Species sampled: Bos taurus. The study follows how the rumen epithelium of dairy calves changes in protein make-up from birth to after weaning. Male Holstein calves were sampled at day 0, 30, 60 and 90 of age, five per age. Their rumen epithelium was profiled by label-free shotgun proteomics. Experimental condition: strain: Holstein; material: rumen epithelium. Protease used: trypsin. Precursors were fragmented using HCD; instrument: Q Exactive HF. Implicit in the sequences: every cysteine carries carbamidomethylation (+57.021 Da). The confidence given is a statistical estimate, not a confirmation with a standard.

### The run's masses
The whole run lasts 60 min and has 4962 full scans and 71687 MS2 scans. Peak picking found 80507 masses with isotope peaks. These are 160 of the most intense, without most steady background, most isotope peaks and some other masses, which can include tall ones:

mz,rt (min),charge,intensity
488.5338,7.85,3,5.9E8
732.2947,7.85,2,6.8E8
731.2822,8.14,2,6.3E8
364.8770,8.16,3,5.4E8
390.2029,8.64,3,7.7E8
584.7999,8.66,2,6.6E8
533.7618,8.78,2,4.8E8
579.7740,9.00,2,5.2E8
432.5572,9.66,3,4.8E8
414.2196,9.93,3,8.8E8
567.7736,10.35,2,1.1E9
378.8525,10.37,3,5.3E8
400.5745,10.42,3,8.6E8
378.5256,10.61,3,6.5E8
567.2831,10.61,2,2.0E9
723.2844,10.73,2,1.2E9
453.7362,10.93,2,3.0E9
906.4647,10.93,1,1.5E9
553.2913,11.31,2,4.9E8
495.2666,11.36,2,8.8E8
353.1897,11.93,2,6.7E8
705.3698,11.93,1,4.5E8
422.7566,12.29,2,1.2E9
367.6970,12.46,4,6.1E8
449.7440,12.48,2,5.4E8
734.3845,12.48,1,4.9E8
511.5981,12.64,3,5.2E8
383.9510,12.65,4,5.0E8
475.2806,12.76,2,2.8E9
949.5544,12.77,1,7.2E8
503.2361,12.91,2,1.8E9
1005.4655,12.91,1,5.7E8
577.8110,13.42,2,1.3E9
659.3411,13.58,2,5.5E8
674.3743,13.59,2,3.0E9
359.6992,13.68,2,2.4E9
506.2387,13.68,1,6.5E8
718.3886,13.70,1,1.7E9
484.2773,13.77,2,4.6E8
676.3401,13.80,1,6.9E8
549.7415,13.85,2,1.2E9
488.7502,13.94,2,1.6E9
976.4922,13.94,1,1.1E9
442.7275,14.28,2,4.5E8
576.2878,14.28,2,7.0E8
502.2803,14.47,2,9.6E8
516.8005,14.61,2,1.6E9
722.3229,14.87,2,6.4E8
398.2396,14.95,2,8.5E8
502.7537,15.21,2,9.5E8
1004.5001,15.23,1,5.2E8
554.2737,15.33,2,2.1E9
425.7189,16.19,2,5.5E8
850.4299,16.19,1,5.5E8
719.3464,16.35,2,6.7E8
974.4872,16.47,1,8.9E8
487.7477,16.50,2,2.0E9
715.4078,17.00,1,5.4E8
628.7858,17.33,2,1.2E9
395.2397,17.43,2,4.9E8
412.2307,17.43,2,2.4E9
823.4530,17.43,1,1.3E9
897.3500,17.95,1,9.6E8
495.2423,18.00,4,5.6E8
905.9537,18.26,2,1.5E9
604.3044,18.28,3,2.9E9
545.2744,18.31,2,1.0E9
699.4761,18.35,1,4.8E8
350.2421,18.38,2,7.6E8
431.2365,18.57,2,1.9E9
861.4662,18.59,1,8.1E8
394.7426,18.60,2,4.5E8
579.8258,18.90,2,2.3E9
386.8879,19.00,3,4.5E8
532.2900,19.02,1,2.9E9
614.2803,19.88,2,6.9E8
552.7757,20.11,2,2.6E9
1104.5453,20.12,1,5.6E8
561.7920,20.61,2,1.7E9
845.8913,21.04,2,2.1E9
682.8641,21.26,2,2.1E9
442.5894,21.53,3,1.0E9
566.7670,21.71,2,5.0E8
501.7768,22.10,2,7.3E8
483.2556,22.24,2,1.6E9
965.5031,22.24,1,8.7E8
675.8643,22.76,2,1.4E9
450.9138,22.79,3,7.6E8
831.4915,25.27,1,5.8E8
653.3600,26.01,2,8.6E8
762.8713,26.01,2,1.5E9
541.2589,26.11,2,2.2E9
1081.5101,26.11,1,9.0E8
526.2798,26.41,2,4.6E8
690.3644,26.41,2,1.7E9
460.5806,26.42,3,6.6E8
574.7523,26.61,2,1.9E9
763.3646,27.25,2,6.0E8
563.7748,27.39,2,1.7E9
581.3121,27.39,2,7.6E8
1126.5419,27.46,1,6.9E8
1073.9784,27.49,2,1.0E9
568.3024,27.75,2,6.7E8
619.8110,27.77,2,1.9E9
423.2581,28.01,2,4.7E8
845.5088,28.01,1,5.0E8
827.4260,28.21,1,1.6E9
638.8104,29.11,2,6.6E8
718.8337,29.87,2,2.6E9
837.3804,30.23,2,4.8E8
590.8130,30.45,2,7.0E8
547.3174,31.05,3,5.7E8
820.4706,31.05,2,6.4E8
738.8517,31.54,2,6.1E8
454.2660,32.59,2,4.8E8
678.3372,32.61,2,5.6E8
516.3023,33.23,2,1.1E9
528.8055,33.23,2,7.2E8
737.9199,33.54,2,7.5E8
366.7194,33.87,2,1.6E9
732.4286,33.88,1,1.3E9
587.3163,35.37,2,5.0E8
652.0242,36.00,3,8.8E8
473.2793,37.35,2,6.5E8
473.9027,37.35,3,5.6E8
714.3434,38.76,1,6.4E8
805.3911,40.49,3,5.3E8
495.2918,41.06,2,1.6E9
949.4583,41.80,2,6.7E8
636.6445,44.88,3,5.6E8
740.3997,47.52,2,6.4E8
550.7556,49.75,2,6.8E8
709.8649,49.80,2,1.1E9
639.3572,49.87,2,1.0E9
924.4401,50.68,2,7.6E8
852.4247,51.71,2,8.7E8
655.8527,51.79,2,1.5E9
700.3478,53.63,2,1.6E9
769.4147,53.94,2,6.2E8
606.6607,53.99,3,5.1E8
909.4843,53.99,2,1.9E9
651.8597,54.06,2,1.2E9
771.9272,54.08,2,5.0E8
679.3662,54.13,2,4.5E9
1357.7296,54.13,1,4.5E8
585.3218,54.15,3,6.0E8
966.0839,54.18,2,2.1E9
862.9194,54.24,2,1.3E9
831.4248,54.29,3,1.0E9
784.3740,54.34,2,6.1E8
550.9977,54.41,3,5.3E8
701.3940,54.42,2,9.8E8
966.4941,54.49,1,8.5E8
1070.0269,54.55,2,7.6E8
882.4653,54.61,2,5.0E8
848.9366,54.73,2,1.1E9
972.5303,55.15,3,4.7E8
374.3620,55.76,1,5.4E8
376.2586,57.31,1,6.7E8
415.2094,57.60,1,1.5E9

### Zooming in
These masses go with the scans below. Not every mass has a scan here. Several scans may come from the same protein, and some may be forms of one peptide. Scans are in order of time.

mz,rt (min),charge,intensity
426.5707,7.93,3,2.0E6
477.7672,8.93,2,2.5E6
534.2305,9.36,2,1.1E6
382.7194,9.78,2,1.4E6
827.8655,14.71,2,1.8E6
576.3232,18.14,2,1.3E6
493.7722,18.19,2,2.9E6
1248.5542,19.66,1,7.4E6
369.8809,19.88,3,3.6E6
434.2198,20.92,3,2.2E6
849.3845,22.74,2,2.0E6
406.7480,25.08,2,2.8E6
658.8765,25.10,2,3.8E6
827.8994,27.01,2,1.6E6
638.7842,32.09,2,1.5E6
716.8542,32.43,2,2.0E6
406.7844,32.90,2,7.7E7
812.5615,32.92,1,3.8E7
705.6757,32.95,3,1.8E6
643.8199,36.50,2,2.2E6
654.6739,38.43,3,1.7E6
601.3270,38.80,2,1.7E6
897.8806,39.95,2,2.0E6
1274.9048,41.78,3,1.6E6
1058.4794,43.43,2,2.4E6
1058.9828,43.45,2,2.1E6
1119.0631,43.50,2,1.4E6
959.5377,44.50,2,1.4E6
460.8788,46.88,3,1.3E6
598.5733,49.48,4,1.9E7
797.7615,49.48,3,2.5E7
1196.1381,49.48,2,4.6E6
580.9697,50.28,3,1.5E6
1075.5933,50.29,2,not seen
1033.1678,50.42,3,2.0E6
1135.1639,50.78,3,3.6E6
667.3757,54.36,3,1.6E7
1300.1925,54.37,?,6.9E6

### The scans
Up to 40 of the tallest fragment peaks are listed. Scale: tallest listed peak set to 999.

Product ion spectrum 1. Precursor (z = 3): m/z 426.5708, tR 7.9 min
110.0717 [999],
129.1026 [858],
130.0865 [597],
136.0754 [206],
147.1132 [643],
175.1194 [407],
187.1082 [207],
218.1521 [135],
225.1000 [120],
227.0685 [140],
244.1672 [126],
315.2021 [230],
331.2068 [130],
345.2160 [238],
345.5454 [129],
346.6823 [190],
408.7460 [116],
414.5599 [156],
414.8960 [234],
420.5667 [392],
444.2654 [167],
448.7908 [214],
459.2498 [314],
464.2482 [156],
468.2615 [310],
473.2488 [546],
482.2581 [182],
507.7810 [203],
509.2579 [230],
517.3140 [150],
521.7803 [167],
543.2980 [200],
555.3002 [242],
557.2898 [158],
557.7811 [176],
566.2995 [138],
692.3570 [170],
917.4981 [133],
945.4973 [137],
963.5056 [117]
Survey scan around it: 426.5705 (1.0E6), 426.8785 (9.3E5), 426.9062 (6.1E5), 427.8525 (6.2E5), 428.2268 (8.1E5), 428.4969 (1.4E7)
ID: EDHKRPSLPAK (confidence 99%)
Peak identities:
110.0717 → imm H
129.1026 → y1-H2O
130.0865 → y1-NH3
147.1132 → y1
218.1521 → y2
227.0685 → b2-H2O
315.2021 → y3
345.2160 → y9+++
420.5667 → p-H2O+++
448.7908 → y8++
473.2488 → b8-H2O++
482.2581 → b8++
517.3140 → y9++
521.7803 → b9-H2O++
557.2898 → b10-H2O++
557.7811 → b10-NH3++
566.2995 → b10++
945.4973 → b8-H2O
963.5056 → b8

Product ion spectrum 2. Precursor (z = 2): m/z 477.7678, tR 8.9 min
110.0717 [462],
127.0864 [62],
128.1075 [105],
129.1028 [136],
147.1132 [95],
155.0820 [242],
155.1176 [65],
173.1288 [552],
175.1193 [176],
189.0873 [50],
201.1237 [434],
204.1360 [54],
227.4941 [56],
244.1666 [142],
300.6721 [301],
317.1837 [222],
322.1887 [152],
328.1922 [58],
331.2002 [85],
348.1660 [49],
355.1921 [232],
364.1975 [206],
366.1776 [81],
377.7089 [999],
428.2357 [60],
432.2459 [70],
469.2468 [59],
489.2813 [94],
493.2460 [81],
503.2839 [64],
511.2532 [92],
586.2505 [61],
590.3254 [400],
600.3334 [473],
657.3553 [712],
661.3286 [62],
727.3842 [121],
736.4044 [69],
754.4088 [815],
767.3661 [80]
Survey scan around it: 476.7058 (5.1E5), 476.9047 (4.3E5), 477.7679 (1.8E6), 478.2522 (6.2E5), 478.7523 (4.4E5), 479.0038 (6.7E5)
ID: VTPGPATSPK (confidence 99%)
Peak identities:
127.0864 → PG-CO internal
129.1028 → y1-H2O
147.1132 → y1
155.0820 → PG internal
173.1288 → a2
189.0873 → TS internal
201.1237 → b2
244.1666 → y2
300.6721 → y6++
331.2002 → y3
355.1921 → b4
377.7089 → y8++
428.2357 → y9++
432.2459 → y4
469.2468 → p-NH3++
503.2839 → y5
511.2532 → PGPATS internal
600.3334 → y6
657.3553 → y7
736.4044 → y8-H2O
754.4088 → y8

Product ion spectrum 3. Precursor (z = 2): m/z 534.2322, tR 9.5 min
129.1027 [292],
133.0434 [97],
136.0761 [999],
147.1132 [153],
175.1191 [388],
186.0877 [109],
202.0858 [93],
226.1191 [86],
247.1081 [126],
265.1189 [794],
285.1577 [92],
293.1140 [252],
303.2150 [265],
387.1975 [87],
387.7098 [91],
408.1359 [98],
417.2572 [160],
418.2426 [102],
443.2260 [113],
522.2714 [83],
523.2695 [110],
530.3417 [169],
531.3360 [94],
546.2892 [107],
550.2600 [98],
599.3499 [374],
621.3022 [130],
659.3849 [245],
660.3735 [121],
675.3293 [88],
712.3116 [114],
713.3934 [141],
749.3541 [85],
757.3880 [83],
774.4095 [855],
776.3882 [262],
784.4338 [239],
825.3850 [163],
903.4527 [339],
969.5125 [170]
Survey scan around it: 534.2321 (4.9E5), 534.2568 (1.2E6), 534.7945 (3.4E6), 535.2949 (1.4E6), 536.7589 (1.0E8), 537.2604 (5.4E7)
ID: SACQAYPDR (confidence 99%)
Peak identities:
133.0434 → imm C(cam)
136.0761 → imm Y
175.1191 → y1
387.1975 → y3
550.2600 → y4
621.3022 → y5
749.3541 → y6
Probable co-eluting peptide: YEDEINKR [z=2] - b2 293.1140, y2 303.2150, b3 408.1359, y3 417.2572, y4 530.3417, y5 659.3849, y6 774.4095, y7 903.4527

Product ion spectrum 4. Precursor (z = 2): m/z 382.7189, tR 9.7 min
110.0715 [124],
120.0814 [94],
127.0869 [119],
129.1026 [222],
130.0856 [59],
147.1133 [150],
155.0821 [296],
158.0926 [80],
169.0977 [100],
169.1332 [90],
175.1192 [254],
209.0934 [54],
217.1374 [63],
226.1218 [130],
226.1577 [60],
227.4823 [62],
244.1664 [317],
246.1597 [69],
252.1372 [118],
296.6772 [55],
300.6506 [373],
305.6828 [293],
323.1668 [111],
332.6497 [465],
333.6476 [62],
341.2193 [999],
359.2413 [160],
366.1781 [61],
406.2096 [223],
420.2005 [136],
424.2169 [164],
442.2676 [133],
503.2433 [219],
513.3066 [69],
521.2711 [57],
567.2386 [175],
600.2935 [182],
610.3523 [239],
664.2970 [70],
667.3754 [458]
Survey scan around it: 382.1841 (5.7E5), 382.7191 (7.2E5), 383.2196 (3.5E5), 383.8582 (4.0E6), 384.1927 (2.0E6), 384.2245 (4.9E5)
ID: PGPATPPK (confidence 99%)
Peak identities:
127.0869 → a2
129.1026 → y1-H2O
130.0856 → y1-NH3
147.1133 → y1
155.0821 → b2
169.0977 → PA internal
226.1577 → y2-H2O
244.1664 → y2
252.1372 → b3
296.6772 → y6-H2O++
305.6828 → y6++
323.1668 → b4
341.2193 → y3
406.2096 → b5-H2O
424.2169 → b5
442.2676 → y4
513.3066 → y5
521.2711 → b6
610.3523 → y6
667.3754 → y7

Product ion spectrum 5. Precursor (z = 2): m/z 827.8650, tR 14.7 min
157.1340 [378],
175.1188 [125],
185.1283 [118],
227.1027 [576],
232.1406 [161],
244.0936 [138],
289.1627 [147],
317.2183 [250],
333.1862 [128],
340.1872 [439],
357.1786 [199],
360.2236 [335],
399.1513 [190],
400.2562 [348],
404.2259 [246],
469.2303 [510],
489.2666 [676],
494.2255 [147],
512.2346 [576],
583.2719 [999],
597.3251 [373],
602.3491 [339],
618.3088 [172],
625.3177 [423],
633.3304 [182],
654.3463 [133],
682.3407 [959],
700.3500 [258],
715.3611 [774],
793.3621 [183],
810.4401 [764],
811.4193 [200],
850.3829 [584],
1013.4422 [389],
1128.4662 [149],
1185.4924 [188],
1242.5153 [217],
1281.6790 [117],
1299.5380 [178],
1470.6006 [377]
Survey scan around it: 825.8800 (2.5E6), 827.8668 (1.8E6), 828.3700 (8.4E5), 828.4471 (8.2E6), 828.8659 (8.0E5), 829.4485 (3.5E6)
ID: ALGGGGGGDYGCTQATGR (confidence 99%)
Peak identities:
157.1340 → a2
175.1188 → y1
185.1283 → b2
232.1406 → y2
333.1862 → y3
404.2259 → y4
633.3304 → y6
793.3621 → y7
850.3829 → y8
1013.4422 → y9
1128.4662 → y10
1185.4924 → y11
1242.5153 → y12
1299.5380 → y13
1470.6006 → y16

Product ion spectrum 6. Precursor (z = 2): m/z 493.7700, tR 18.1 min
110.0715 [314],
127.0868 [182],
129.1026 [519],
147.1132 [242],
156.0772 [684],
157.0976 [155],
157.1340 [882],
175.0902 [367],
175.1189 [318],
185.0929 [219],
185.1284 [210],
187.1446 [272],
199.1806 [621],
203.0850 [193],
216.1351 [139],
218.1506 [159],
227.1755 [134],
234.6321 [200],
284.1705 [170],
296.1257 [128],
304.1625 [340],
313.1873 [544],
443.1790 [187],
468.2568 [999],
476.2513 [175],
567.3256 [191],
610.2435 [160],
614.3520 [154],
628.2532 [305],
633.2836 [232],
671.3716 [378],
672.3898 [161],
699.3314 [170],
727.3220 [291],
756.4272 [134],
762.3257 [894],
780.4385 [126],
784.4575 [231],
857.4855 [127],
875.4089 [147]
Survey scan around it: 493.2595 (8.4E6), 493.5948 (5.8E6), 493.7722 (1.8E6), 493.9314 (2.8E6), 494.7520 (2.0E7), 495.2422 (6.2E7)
ID: AMLGPATTPK (confidence 90%)
Peak identities:
129.1026 → y1-H2O
147.1132 → y1
175.0902 → a2
203.0850 → b2
614.3520 → y6
671.3716 → y7
784.4575 → y8

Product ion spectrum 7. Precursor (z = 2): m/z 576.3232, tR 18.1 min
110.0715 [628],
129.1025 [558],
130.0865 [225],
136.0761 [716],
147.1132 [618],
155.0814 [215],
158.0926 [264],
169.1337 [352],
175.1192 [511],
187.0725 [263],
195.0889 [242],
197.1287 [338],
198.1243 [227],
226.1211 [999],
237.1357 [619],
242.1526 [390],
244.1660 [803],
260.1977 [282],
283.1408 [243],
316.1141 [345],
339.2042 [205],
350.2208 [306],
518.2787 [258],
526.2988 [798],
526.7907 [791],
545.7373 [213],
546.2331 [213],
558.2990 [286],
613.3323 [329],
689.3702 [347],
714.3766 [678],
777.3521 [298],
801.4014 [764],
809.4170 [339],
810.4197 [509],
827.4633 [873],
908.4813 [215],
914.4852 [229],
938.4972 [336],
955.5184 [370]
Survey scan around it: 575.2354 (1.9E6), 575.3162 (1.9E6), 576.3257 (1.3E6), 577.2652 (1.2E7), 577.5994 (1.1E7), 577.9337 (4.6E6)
ID: VPQLTSPGQPK (confidence 99%)
Peak identities:
129.1025 → y1-H2O
130.0865 → y1-NH3
147.1132 → y1
155.0814 → PG internal
169.1337 → a2
197.1287 → b2
198.1243 → PQ-CO internal
226.1211 → PQ internal
242.1526 → QL internal
244.1660 → y2
283.1408 → PGQ internal
339.2042 → PQL internal
518.2787 → y10-NH3++
526.2988 → y5
526.7907 → y10++
613.3323 → y6
714.3766 → y7
827.4633 → y8
908.4813 → b9
938.4972 → y9-NH3
955.5184 → y9

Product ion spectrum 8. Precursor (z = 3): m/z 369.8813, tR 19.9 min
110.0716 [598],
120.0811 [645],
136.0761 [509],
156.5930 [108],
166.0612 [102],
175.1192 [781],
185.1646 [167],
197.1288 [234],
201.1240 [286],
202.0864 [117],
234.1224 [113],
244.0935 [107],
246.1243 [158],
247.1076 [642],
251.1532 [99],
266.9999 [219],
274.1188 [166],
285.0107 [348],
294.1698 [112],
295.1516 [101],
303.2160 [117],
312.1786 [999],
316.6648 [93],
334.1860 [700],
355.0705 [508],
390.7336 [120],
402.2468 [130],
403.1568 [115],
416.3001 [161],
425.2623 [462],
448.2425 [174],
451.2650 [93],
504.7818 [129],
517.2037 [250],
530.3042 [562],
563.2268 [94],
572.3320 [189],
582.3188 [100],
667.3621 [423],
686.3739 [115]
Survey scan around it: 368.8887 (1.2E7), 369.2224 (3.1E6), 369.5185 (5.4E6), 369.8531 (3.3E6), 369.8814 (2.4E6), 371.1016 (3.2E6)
ID: VLDIHQNLR (confidence 99%)
Peak identities:
110.0716 → imm H
175.1192 → y1
185.1646 → a2
334.1860 → y5++
390.7336 → y6++
402.2468 → y3
448.2425 → y7++
504.7818 → y8++
530.3042 → y4
667.3621 → y5

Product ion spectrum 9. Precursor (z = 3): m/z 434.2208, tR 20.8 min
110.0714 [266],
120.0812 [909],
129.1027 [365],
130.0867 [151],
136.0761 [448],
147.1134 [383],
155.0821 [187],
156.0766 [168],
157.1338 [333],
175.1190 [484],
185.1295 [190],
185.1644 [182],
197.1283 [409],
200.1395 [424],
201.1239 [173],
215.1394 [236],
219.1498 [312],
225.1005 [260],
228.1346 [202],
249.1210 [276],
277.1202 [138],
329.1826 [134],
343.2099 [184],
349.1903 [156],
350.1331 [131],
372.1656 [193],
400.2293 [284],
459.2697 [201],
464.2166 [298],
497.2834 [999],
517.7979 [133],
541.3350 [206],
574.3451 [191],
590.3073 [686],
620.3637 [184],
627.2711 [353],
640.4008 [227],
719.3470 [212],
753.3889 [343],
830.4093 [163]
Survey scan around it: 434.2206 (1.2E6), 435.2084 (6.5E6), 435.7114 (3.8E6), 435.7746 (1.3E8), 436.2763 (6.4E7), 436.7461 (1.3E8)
ID: VFSHFADPGPAR (confidence 90%)
Peak identities:
110.0714 → imm H
120.0812 → imm F
175.1190 → y1
219.1498 → a2
343.2099 → y3
372.1656 → FSH internal
400.2293 → y4
497.2834 → y5
830.4093 → y8

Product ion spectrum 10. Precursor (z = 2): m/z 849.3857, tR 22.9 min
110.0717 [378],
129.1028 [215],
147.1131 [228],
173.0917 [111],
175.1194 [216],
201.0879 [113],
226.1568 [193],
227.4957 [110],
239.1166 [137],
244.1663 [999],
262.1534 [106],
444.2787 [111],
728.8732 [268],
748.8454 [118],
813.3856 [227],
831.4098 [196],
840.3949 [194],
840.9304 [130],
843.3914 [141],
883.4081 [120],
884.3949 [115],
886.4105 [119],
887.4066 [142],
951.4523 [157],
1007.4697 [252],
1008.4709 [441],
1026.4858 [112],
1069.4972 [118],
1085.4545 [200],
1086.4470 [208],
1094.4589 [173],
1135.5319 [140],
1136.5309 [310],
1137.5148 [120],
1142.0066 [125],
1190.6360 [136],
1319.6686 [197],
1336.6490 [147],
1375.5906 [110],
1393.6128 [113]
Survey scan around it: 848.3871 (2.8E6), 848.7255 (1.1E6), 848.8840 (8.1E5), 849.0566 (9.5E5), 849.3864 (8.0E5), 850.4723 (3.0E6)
ID: AECSLQGHTTYWSR selected as M+2 (confidence 90%) / AECSLQ(+0.98)GHTTYWSR selected as M+1 (confidence 10%)
Peak identities (first sequence):
110.0717 → imm H
173.0917 → a2
175.1194 → y1
201.0879 → b2
262.1534 → y2
813.3856 → y6
1007.4697 → y8
1008.4709 → y8 isotope
1085.4545 → b10
1135.5319 → y9
1136.5309 → y9 isotope

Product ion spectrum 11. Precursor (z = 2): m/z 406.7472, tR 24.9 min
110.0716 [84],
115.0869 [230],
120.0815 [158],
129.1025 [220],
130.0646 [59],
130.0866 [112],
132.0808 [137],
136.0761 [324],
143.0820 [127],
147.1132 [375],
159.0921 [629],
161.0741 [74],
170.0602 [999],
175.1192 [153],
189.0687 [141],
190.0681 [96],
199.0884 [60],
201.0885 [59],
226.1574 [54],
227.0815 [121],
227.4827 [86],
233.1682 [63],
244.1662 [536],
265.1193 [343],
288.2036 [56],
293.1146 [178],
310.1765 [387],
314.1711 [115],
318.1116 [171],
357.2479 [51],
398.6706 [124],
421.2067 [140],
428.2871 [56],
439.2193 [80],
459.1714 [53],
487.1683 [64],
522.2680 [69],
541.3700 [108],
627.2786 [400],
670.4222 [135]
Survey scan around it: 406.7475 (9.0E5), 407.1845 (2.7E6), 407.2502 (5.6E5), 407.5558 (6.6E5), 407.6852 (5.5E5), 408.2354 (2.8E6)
ID: AAELALPK (confidence 99%)
Peak identities:
115.0869 → a2
129.1025 → y1-H2O
130.0866 → y1-NH3
143.0820 → b2
147.1132 → y1
226.1574 → y2-H2O
244.1662 → y2
314.1711 → AEL internal
357.2479 → y3
428.2871 → y4
541.3700 → y5
670.4222 → y6

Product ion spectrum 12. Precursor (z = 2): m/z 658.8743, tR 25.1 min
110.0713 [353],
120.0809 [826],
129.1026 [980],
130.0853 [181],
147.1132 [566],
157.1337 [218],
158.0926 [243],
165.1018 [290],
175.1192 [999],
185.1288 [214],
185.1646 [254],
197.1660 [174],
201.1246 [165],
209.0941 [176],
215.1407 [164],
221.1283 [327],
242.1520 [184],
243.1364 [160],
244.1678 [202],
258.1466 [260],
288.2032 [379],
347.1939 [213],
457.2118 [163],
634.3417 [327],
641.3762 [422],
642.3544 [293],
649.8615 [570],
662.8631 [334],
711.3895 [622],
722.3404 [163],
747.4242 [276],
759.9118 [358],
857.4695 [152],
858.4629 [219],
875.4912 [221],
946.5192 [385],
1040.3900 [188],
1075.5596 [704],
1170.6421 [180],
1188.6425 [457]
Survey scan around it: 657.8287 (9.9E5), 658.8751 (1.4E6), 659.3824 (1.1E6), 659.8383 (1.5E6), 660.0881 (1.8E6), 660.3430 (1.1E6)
ID: KLEAQLSSLAEK (confidence 99%)
Peak identities:
129.1026 → y1-H2O
130.0853 → y1-NH3
147.1132 → y1
258.1466 → y2-H2O
347.1939 → y3
634.3417 → y6
649.8615 → p-H2O++
747.4242 → y7
857.4695 → b8
858.4629 → y8-NH3
875.4912 → y8
946.5192 → y9
1075.5596 → y10
1170.6421 → b11
1188.6425 → y11

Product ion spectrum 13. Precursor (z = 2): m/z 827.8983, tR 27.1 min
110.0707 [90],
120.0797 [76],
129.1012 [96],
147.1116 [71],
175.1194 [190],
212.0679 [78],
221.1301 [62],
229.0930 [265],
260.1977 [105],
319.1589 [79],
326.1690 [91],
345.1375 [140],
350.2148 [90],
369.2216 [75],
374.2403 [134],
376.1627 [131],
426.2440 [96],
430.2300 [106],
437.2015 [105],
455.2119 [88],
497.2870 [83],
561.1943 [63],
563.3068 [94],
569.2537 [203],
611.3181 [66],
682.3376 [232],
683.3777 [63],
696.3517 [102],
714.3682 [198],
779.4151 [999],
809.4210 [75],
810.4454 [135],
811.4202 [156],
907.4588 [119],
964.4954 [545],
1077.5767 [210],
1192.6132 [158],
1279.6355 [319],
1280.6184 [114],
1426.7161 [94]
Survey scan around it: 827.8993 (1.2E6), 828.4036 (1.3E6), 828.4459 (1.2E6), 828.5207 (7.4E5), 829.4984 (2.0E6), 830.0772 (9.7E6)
ID: NNFSDLGQPANAGPPR (confidence 99%)
Peak identities:
120.0797 → imm F
175.1194 → y1
212.0679 → b2-NH3
229.0930 → b2
369.2216 → y3
376.1627 → b3
426.2440 → y4
497.2870 → y5
561.1943 → b5-NH3
611.3181 → y6
779.4151 → y8
907.4588 → y9
964.4954 → y10
1077.5767 → y11
1192.6132 → y12
1279.6355 → y13
1426.7161 → y14

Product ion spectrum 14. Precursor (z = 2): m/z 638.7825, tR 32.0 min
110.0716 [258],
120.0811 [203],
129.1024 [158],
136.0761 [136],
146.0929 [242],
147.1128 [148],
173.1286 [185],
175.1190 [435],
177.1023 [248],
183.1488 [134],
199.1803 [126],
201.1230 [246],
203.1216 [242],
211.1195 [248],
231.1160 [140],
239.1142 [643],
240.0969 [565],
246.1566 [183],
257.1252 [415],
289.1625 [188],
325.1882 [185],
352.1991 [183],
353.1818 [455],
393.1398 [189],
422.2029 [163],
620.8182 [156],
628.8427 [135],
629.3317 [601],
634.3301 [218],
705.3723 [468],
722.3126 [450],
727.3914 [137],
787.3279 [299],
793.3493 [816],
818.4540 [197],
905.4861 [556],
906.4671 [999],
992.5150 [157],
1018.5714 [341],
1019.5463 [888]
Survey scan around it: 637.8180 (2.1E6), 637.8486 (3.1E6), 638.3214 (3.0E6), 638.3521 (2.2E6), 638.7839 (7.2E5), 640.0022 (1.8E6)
ID: GFDGIYYGDNR (confidence 90%)
Peak identities:
120.0811 → imm F
136.0761 → imm Y
175.1190 → y1
177.1023 → a2
289.1625 → y2
787.3279 → y6

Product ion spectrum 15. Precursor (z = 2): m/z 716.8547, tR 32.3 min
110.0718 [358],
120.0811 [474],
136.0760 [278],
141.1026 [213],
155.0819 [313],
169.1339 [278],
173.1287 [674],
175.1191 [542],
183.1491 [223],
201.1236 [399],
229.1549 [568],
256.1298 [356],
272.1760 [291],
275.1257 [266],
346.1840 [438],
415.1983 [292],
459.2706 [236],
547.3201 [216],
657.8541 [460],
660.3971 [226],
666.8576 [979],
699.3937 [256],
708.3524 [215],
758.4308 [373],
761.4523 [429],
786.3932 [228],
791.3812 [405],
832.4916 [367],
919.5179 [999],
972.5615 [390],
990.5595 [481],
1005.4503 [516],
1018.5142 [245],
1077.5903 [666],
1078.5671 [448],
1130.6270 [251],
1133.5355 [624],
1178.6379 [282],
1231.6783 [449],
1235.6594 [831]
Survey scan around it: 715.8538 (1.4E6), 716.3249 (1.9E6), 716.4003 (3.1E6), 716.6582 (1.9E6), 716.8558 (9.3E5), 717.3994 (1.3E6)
ID: LWDVQSQQCLR (confidence 90%)
Peak identities:
175.1191 → y1
272.1760 → a2
415.1983 → b3
791.3812 → y6
1018.5142 → y8
1133.5355 → y9

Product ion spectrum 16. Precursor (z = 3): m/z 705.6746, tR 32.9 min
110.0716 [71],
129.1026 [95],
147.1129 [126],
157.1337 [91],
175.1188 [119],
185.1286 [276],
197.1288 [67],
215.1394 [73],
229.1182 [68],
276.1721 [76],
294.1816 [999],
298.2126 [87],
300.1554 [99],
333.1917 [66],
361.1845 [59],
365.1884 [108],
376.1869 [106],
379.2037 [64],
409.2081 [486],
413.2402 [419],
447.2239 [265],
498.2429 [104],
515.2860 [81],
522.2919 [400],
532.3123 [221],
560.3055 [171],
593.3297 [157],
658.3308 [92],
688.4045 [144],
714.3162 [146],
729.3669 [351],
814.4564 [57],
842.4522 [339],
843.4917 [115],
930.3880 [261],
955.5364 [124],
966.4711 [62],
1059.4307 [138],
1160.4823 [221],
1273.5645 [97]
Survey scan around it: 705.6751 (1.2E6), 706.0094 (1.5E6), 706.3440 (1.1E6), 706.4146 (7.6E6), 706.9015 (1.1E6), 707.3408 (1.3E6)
ID: RPEFQALLTESESEHGER (confidence 99%)
Peak identities:
110.0716 → imm H
175.1188 → y1
298.2126 → ALL internal
361.1845 → y3
365.1884 → b6++
498.2429 → y4
658.3308 → b5
714.3162 → y6
729.3669 → b6
814.4564 → a7
842.4522 → b7
930.3880 → y8
955.5364 → b8
1059.4307 → y9
1160.4823 → y10
1273.5645 → y11

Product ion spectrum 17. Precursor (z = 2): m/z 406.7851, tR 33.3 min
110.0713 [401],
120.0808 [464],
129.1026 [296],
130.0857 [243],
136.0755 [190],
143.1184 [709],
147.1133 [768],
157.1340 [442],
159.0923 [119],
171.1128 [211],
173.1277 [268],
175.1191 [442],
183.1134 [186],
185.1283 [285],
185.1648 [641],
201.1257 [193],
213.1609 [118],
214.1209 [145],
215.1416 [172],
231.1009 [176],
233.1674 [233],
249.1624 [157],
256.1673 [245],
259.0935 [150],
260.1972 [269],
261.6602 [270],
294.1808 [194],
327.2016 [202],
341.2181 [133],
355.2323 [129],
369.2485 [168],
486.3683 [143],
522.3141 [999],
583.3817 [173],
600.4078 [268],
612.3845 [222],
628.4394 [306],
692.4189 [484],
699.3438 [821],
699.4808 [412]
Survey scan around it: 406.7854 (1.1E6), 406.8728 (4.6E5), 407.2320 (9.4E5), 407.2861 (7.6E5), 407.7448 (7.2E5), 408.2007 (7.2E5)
ID: LAAAIILK (confidence 95%)
Peak identities:
129.1026 → y1-H2O
130.0857 → y1-NH3
147.1133 → y1
157.1340 → a2
185.1283 → b2
214.1209 → AAA internal
256.1673 → b3
260.1972 → y2
327.2016 → b4
369.2485 → AAII internal
486.3683 → y4
628.4394 → y6
699.4808 → y7

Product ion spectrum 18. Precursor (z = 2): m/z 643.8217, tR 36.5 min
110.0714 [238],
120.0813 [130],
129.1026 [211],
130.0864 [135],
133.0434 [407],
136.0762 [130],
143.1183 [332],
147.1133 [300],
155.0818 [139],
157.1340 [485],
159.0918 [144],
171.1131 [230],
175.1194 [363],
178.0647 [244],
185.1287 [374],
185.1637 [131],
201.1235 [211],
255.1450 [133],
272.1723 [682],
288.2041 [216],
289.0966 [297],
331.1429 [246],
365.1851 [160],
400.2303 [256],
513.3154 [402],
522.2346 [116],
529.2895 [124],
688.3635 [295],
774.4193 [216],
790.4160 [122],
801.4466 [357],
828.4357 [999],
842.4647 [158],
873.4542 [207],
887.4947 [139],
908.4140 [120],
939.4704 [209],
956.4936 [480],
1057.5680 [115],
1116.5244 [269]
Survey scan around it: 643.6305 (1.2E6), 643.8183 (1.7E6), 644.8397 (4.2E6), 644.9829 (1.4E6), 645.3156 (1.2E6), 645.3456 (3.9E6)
ID: GLCQWELQPR (confidence 99%)
Peak identities:
133.0434 → imm C(cam)
143.1183 → a2
159.0918 → imm W
171.1131 → b2
175.1194 → y1
255.1450 → y2-NH3
272.1723 → y2
289.0966 → CQ internal
331.1429 → b3
400.2303 → y3
513.3154 → y4
828.4357 → y6
939.4704 → y7-NH3
956.4936 → y7
1116.5244 → y8

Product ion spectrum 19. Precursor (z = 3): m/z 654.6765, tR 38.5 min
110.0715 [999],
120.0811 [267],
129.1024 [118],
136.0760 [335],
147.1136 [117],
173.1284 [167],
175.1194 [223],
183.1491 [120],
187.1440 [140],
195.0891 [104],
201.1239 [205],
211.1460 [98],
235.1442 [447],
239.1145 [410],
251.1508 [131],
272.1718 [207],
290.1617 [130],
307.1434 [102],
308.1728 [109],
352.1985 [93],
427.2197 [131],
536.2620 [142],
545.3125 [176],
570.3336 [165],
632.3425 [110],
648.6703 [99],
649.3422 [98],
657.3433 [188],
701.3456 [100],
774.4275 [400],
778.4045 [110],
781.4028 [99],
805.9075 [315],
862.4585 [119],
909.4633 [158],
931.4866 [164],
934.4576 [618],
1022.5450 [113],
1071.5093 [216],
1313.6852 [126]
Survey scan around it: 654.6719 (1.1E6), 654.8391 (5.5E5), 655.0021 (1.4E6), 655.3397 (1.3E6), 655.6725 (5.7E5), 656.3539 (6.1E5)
ID: HTLPITDLHCGFGGPLAR (confidence 90%)
Peak identities:
110.0715 → imm H
120.0811 → imm F
175.1194 → y1
183.1491 → LP-CO internal
211.1460 → LP internal
239.1145 → b2
251.1508 → LH internal
352.1985 → b3
427.2197 → PITD internal
536.2620 → y10++
570.3336 → y6
648.6703 → p-H2O+++
774.4275 → y8
778.4045 → b7
805.9075 → y15++
862.4585 → y16++
934.4576 → y9
1071.5093 → y10

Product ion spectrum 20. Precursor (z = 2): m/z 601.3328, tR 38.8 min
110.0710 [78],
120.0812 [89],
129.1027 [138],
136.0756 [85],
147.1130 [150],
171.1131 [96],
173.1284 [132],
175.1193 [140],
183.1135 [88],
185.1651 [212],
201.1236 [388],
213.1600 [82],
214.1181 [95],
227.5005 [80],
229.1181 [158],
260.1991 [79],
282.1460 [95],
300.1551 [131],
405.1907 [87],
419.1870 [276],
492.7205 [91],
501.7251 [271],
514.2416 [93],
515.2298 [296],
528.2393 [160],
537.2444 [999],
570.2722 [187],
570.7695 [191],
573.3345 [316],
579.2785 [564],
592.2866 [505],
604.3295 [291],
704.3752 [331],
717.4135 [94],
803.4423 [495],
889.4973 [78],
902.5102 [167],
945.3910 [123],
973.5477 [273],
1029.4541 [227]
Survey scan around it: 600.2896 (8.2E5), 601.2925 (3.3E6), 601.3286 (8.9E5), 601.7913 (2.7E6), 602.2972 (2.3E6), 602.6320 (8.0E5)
ID: EVAVVMPTLSR (confidence 99%)
Peak identities:
175.1193 → y1
201.1236 → a2
229.1181 → b2
282.1460 → b3-H2O
300.1551 → b3
573.3345 → y5
704.3752 → y6
803.4423 → y7
902.5102 → y8
973.5477 → y9

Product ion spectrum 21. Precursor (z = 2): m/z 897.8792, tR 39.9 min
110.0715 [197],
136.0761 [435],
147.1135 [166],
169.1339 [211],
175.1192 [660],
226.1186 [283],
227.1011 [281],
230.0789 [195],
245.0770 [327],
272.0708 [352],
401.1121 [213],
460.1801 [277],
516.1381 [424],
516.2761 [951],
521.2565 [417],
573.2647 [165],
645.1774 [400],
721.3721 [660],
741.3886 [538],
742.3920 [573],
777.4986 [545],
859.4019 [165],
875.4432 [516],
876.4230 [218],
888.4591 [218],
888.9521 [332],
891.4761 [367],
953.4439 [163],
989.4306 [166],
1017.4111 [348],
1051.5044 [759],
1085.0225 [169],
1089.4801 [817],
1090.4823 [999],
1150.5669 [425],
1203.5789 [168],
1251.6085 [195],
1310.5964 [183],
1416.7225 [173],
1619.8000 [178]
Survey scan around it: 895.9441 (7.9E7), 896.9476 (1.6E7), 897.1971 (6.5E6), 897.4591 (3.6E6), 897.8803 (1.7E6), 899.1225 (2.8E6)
ID: CQ(-17.03)EDEVCGISIGTSEK (confidence 75%)
Peak identities:
147.1135 → y1
272.0708 → b2
401.1121 → b3
516.1381 → b4
521.2565 → y5
645.1774 → b5
721.3721 → y7
891.4761 → y9
1051.5044 → y10
1150.5669 → y11

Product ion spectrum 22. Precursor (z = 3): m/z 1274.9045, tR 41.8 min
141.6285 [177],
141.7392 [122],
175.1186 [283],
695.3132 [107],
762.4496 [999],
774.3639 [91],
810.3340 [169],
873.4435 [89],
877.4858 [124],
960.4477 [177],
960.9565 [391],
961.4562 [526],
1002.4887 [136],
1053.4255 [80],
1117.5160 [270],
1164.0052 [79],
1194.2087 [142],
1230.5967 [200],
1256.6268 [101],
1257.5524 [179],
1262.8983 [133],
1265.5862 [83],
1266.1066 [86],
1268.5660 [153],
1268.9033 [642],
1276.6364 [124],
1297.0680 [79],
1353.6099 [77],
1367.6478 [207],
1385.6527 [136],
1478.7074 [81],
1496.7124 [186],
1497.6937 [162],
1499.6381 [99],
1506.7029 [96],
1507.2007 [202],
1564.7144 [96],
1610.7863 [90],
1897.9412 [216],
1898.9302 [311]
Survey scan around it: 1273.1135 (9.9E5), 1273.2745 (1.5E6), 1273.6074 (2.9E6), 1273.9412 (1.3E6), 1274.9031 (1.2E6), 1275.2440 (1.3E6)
ID: ELNSNHDGADETSEKEQQ(+0.98)EAIEHIDEVQNEIDR (confidence 40%) / ELNSNHDGADETSEKEQ(+0.98)QEAIEHIDEVQNEIDR (confidence 35%)
Peak identities (first sequence):
175.1186 → y1
695.3132 → b6
774.3639 → y6
810.3340 → b7
873.4435 → y7
960.9565 → y16-H2O++
961.4562 → y16-NH3++
1002.4887 → y8
1053.4255 → b10
1117.5160 → y9
1164.0052 → b21++
1230.5967 → y10
1268.9033 → p-H2O+++
1297.0680 → b23++
1353.6099 → b24++
1367.6478 → y11
1385.6527 → y23++
1478.7074 → y12-H2O
1496.7124 → y12
1507.2007 → y26++
1564.7144 → y27++

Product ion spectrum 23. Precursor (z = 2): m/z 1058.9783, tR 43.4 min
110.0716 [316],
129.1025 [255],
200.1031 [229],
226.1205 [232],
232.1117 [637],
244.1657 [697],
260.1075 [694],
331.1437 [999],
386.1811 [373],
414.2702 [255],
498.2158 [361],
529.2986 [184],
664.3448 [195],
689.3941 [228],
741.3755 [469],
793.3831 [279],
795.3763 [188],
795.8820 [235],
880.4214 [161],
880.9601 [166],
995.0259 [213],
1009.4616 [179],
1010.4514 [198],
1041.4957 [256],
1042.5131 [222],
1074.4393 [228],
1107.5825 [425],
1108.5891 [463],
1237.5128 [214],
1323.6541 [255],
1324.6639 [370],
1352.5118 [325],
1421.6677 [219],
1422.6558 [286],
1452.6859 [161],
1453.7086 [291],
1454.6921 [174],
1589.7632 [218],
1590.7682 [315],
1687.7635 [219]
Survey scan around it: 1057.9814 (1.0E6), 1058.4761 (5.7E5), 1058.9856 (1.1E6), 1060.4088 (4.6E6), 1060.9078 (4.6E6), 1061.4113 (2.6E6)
ID: not identified

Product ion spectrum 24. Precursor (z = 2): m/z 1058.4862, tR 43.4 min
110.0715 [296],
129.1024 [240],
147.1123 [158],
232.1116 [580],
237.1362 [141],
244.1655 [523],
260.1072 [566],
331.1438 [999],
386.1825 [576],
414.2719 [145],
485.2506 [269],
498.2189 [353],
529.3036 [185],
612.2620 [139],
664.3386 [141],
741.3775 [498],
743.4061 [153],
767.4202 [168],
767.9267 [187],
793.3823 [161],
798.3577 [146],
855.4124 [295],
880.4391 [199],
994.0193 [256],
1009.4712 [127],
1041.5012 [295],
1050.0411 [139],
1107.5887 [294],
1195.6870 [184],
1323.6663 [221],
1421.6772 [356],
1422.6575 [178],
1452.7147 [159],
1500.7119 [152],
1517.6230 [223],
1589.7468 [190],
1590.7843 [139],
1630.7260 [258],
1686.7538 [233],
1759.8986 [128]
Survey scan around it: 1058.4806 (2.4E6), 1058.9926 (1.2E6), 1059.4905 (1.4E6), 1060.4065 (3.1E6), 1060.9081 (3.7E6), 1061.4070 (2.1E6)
ID: CVAVGESDGSIWNPDGIDPK (confidence 99%)
Peak identities:
129.1024 → y1-H2O
147.1123 → y1
232.1116 → a2
244.1655 → y2
260.1072 → b2
331.1438 → b3
498.2189 → PDGID internal
529.3036 → y5
741.3775 → y7
855.4124 → y8
1041.5012 → y9
1500.7119 → y14
1686.7538 → y16

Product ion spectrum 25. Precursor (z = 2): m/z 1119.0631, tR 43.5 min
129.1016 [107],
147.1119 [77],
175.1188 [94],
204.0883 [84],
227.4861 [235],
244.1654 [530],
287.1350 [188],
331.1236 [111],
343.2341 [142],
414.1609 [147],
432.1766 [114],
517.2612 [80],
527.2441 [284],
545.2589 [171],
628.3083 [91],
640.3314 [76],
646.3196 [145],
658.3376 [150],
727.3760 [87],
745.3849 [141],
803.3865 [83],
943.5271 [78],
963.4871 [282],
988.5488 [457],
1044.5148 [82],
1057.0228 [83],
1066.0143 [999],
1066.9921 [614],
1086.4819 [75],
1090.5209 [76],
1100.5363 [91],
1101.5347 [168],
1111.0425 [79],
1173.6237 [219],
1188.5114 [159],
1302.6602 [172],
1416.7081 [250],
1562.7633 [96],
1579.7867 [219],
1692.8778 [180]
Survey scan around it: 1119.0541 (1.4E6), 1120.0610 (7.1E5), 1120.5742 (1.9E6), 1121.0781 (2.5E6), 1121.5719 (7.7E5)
ID: AGSDTILYNEGQPNSFTVVPK (confidence 99%)
Peak identities:
129.1016 → y1-H2O
147.1119 → y1
244.1654 → y2
331.1236 → b4
343.2341 → y3
414.1609 → b5-H2O
432.1766 → b5
517.2612 → a6
527.2441 → b6-H2O
545.2589 → b6
640.3314 → b7-H2O
646.3196 → PNSFTV internal
658.3376 → b7
803.3865 → b8-H2O
988.5488 → y9
1173.6237 → y11
1302.6602 → y12
1416.7081 → y13
1562.7633 → y14-NH3
1579.7867 → y14
1692.8778 → y15

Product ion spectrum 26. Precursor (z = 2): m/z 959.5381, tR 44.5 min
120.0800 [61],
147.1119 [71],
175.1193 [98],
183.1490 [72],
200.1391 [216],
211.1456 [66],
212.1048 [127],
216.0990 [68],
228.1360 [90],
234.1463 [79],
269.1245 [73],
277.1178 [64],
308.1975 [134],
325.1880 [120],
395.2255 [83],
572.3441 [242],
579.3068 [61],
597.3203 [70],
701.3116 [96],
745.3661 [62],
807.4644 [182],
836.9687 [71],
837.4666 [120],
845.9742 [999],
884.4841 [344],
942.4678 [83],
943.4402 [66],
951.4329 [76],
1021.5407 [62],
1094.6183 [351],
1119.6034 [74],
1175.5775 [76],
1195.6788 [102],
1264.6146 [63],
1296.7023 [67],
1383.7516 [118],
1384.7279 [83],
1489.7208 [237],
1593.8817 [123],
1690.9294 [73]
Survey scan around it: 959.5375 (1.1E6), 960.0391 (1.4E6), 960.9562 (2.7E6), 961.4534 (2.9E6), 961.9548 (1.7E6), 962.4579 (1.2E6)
ID: NLPPLSTTPLPNTPLQSK (confidence 99%)
Peak identities:
147.1119 → y1
183.1490 → LP-CO internal
200.1391 → a2
211.1456 → LP internal
212.1048 → PN internal
216.0990 → NT internal
228.1360 → b2
234.1463 → y2
308.1975 → LPP internal
325.1880 → b3
572.3441 → y5
836.9687 → y16-H2O++
837.4666 → y16-NH3++
845.9742 → y16++
884.4841 → y8
1094.6183 → y10
1195.6788 → y11
1296.7023 → y12
1383.7516 → y13
1593.8817 → y15
1690.9294 → y16

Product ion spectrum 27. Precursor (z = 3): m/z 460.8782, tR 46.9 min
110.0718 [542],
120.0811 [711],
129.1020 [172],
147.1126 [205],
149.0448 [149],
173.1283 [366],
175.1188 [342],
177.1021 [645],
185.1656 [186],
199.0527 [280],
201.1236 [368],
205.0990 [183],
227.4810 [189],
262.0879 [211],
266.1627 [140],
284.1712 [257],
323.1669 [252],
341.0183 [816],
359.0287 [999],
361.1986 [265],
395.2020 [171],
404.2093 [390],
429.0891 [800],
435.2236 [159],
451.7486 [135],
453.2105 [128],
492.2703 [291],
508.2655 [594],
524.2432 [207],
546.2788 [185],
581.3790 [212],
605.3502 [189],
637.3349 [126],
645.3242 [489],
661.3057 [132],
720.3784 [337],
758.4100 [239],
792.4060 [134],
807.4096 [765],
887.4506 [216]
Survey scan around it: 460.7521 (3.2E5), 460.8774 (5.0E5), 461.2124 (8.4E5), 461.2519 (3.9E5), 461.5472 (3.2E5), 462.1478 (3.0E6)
ID: CEGFELHFWR (confidence 99%)
Peak identities:
110.0718 → imm H
120.0811 → imm F
175.1188 → y1
262.0879 → a2
323.1669 → y4++
361.1986 → y2
435.2236 → y6-H2O++
508.2655 → y3
546.2788 → y8++
645.3242 → y4
758.4100 → y5
887.4506 → y6

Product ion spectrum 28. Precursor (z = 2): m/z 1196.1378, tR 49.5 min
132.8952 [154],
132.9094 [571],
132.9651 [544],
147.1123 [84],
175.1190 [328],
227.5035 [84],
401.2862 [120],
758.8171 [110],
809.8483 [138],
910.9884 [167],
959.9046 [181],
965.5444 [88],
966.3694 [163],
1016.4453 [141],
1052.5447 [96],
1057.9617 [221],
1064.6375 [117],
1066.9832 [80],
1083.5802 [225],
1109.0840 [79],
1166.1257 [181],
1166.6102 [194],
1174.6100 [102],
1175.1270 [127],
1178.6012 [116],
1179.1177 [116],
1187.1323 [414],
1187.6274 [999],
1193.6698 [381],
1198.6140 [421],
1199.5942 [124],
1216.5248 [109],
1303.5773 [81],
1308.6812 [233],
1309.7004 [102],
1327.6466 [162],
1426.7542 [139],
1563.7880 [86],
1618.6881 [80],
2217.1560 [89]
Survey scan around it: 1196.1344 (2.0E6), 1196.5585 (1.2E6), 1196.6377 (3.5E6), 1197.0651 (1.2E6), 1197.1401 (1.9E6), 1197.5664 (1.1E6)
ID: AVLSAEQLRDDEVHAGLGELLR (confidence 90%)
Peak identities:
175.1190 → y1
401.2862 → y3
910.9884 → y16++
965.5444 → y9
1052.5447 → b20++
1064.6375 → y10
1083.5802 → b10
1109.0840 → b21++
1187.1323 → p-H2O++
1187.6274 → p-NH3++
1193.6698 → y11
1198.6140 → b11
1308.6812 → y12
1327.6466 → b12
1563.7880 → b14
2217.1560 → b21

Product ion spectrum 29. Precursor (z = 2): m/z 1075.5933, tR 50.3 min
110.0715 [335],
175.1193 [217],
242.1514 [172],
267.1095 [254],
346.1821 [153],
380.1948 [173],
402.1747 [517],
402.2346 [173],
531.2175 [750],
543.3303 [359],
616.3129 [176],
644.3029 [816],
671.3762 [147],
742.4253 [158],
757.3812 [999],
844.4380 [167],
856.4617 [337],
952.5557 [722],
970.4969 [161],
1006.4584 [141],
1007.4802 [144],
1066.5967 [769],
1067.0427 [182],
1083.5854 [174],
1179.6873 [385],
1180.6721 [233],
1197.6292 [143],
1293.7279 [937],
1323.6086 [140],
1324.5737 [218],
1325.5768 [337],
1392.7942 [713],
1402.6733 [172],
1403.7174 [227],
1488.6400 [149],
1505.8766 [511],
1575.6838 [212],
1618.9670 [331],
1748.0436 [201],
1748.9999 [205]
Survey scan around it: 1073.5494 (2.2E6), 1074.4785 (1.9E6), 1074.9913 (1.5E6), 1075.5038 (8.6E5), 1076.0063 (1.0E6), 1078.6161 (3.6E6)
ID: TYHELLVNLNPIAQPLASR selected as M+1 (confidence 99%)
Peak identities:
110.0715 → imm H
175.1193 → y1
267.1095 → HE internal
380.1948 → HEL internal
402.1747 → b3
531.2175 → b4
543.3303 → y5
616.3129 → a5
644.3029 → b5
671.3762 → y6
742.4253 → y7
757.3812 → b6
856.4617 → b7
952.5557 → y9
970.4969 → b8
1066.5967 → y10
1083.5854 → b9
1179.6873 → y11
1197.6292 → b10
1293.7279 → y12
1392.7942 → y13
1505.8766 → y14
1618.9670 → y15

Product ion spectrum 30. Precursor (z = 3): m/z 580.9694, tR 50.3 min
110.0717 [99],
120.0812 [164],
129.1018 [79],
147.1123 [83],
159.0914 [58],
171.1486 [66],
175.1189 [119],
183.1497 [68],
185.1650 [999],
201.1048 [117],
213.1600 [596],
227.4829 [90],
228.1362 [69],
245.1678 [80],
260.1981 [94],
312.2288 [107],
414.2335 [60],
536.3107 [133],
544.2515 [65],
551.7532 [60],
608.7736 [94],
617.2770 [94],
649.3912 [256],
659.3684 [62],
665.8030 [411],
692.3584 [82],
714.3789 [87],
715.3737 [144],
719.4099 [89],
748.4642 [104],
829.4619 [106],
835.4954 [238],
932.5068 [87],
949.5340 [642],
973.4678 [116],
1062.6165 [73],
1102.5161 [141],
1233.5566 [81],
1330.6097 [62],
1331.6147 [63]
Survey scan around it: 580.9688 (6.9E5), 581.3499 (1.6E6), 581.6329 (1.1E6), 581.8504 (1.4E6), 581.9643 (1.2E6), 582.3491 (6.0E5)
ID: VLVVPMEGSHWLSMR (confidence 99%)
Peak identities:
110.0717 → imm H
159.0914 → imm W
175.1189 → y1
185.1650 → a2
213.1600 → b2
312.2288 → b3
551.7532 → y9++
608.7736 → y10-NH3++
617.2770 → y10++
665.8030 → y11++
692.3584 → y5
973.4678 → y8
1102.5161 → y9
1233.5566 → y10
1330.6097 → y11
1331.6147 → y11 isotope
Probable co-eluting peptide: VLNSVLFELK [z=2] - y1 147.1123, y2 260.1981, b4 414.2335, y4 536.3107, y5 649.3912, y6 748.4642, y7 835.4954, y8 949.5340, y9 1062.6165

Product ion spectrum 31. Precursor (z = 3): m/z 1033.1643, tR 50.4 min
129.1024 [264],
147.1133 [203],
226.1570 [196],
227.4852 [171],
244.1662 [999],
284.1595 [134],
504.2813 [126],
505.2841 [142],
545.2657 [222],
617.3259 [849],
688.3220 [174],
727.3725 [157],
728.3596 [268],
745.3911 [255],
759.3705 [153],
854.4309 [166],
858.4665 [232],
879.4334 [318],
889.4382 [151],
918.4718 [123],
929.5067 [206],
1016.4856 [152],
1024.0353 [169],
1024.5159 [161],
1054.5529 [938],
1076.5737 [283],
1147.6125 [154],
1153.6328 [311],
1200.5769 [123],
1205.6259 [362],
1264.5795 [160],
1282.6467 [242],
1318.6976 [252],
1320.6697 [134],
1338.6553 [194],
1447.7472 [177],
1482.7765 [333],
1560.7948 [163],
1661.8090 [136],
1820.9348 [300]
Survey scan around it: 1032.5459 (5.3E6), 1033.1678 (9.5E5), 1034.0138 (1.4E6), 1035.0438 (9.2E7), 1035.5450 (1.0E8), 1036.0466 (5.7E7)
ID: HANPPATSLYATNPPWIFTQEAPEEGTR selected as M+2 (confidence 40%) / HAN(+0.98)PPATSLYATNPPWIFTQEAPEEGTR selected as M+1 (confidence 10%) / HANPPATSLYATN(+0.98)PPWIFTQEAPEEGTR selected as M+1 (confidence 10%)
Peak identities (first sequence):
688.3220 → y6
759.3705 → y7
879.4334 → y15++
889.4382 → b9
1264.5795 → y11
1338.6553 → b13

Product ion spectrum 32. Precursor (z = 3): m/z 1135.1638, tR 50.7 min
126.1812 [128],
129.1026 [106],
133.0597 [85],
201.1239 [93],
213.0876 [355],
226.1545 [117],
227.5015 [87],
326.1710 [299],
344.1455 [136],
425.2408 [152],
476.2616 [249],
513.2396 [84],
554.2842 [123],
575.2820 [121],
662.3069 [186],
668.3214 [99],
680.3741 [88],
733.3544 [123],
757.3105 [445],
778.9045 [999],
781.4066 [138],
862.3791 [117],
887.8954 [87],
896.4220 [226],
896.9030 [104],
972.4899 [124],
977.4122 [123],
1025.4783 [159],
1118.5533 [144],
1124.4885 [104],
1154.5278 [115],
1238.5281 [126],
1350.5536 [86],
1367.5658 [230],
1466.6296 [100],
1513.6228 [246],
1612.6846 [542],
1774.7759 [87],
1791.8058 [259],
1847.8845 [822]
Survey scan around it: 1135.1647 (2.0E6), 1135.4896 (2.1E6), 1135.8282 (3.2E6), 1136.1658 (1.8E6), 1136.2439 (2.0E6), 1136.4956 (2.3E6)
ID: TPKPEDIDEEEDDVPDLVENFDEASKNEAN (confidence 99%)
Peak identities:
133.0597 → y1
213.0876 → PD internal
226.1545 → PK internal
326.1710 → PDL internal
344.1455 → DID internal
425.2408 → VPDL internal
513.2396 → b9++
554.2842 → PDLVE internal
575.2820 → y5
662.3069 → y6
668.3214 → b6
733.3544 → y7
757.3105 → b13++
781.4066 → b7
862.3791 → y8
887.8954 → y16-NH3++
896.4220 → b8
977.4122 → y9
1025.4783 → b9
1124.4885 → y10
1154.5278 → b10
1238.5281 → y11
1350.5536 → y12-NH3
1367.5658 → y12
1466.6296 → y13
1513.6228 → b13
1612.6846 → b14
1774.7759 → y16-NH3
1791.8058 → y16

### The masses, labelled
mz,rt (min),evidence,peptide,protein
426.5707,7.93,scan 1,EDHKRPSLPAK,C23H6orf132
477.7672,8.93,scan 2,VTPGPATSPK,C23H6orf132
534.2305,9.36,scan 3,SACQAYPDR,C23H6orf132
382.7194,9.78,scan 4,PGPATPPK,C23H6orf132
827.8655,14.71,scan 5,ALGGGGGGDYGCTQATGR,C23H6orf132
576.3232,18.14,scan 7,VPQLTSPGQPK,C23H6orf132
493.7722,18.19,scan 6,AMLGPATTPK,C23H6orf132
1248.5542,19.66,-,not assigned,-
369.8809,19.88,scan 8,VLDIHQNLR,EPM2AIP1
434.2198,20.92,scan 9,VFSHFADPGPAR,C23H6orf132
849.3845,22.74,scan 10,AECSLQGHTTYWSR selected as M+2,LY6G6E
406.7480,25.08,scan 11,AAELALPK,C23H6orf132
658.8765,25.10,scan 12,KLEAQLSSLAEK,C23H6orf132
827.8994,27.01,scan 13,NNFSDLGQPANAGPPR,C23H6orf132
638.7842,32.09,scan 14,GFDGIYYGDNR,C23H6orf132
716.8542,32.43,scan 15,LWDVQSQQCLR,WDR18
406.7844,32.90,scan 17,LAAAIILK,NUP133
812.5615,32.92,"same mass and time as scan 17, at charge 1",LAAAIILK,NUP133
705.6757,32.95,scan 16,RPEFQALLTESESEHGER,EPM2AIP1
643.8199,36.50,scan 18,GLCQWELQPR,C23H6orf132
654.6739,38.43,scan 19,HTLPITDLHCGFGGPLAR,WDR18
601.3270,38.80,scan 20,EVAVVMPTLSR,C23H6orf132
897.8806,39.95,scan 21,CQ(-17.03)EDEVCGISIGTSEK (uncertain),"LY6G6E, if the peptide is right"
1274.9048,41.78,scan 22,ELNSNHDGADETSEKEQQ(+0.98)EAIEHIDEVQNEIDR (only a guess),"SET, if the peptide is right"
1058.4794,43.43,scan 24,CVAVGESDGSIWNPDGIDPK,a variant or close relative of GLUD1
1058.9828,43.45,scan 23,not assigned,-
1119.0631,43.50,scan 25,AGSDTILYNEGQPNSFTVVPK,C23H6orf132
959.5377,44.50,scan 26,NLPPLSTTPLPNTPLQSK,C23H6orf132
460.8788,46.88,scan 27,CEGFELHFWR,TES
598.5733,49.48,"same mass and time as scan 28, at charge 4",AVLSAEQLRDDEVHAGLGELLR,SERPINH1
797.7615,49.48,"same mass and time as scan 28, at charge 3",AVLSAEQLRDDEVHAGLGELLR,SERPINH1
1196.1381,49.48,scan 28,AVLSAEQLRDDEVHAGLGELLR,SERPINH1
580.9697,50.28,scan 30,VLVVPMEGSHWLSMR,UGT1A6
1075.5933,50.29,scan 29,TYHELLVNLNPIAQPLASR selected as M+1,NHP2
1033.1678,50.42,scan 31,HANPPATSLYATNPPWIFTQEAPEEGTR selected as M+2 (only a guess),"C23H6orf132, if the peptide is right"
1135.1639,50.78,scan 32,TPKPEDIDEEEDDVPDLVENFDEASKNEAN,BTF3L4
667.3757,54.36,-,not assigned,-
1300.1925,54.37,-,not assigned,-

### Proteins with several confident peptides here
- Scans 1, 2, 3, 4, 5, 6, 7, 9, 11, 12, 13, 14, 18, 20, 25 and 26: 16 peptides of Chromosome 23 C6orf132 homolog (C23H6orf132, A0A3Q1LLX1). These scans cover residues 47-57, 346-362, 500-510, 573-584, 621-648, 661-668, 759-768, 875-885, 970-990, 998-1018, 1113-1140 and 1233-1250 of its 1288 residues. Scan 31 may belong here too.
- Scans 8 and 16: 2 peptides of EPM2A interacting protein 1 (EPM2AIP1, A0AAA9T2N9). These scans cover residues 155-163 and 316-333 of its 608 residues.
- Scans 15 and 19: 2 peptides of WD repeat-containing protein 18 (WDR18, Q3SZD4). These scans cover residues 171-188 and 295-305 of its 432 residues.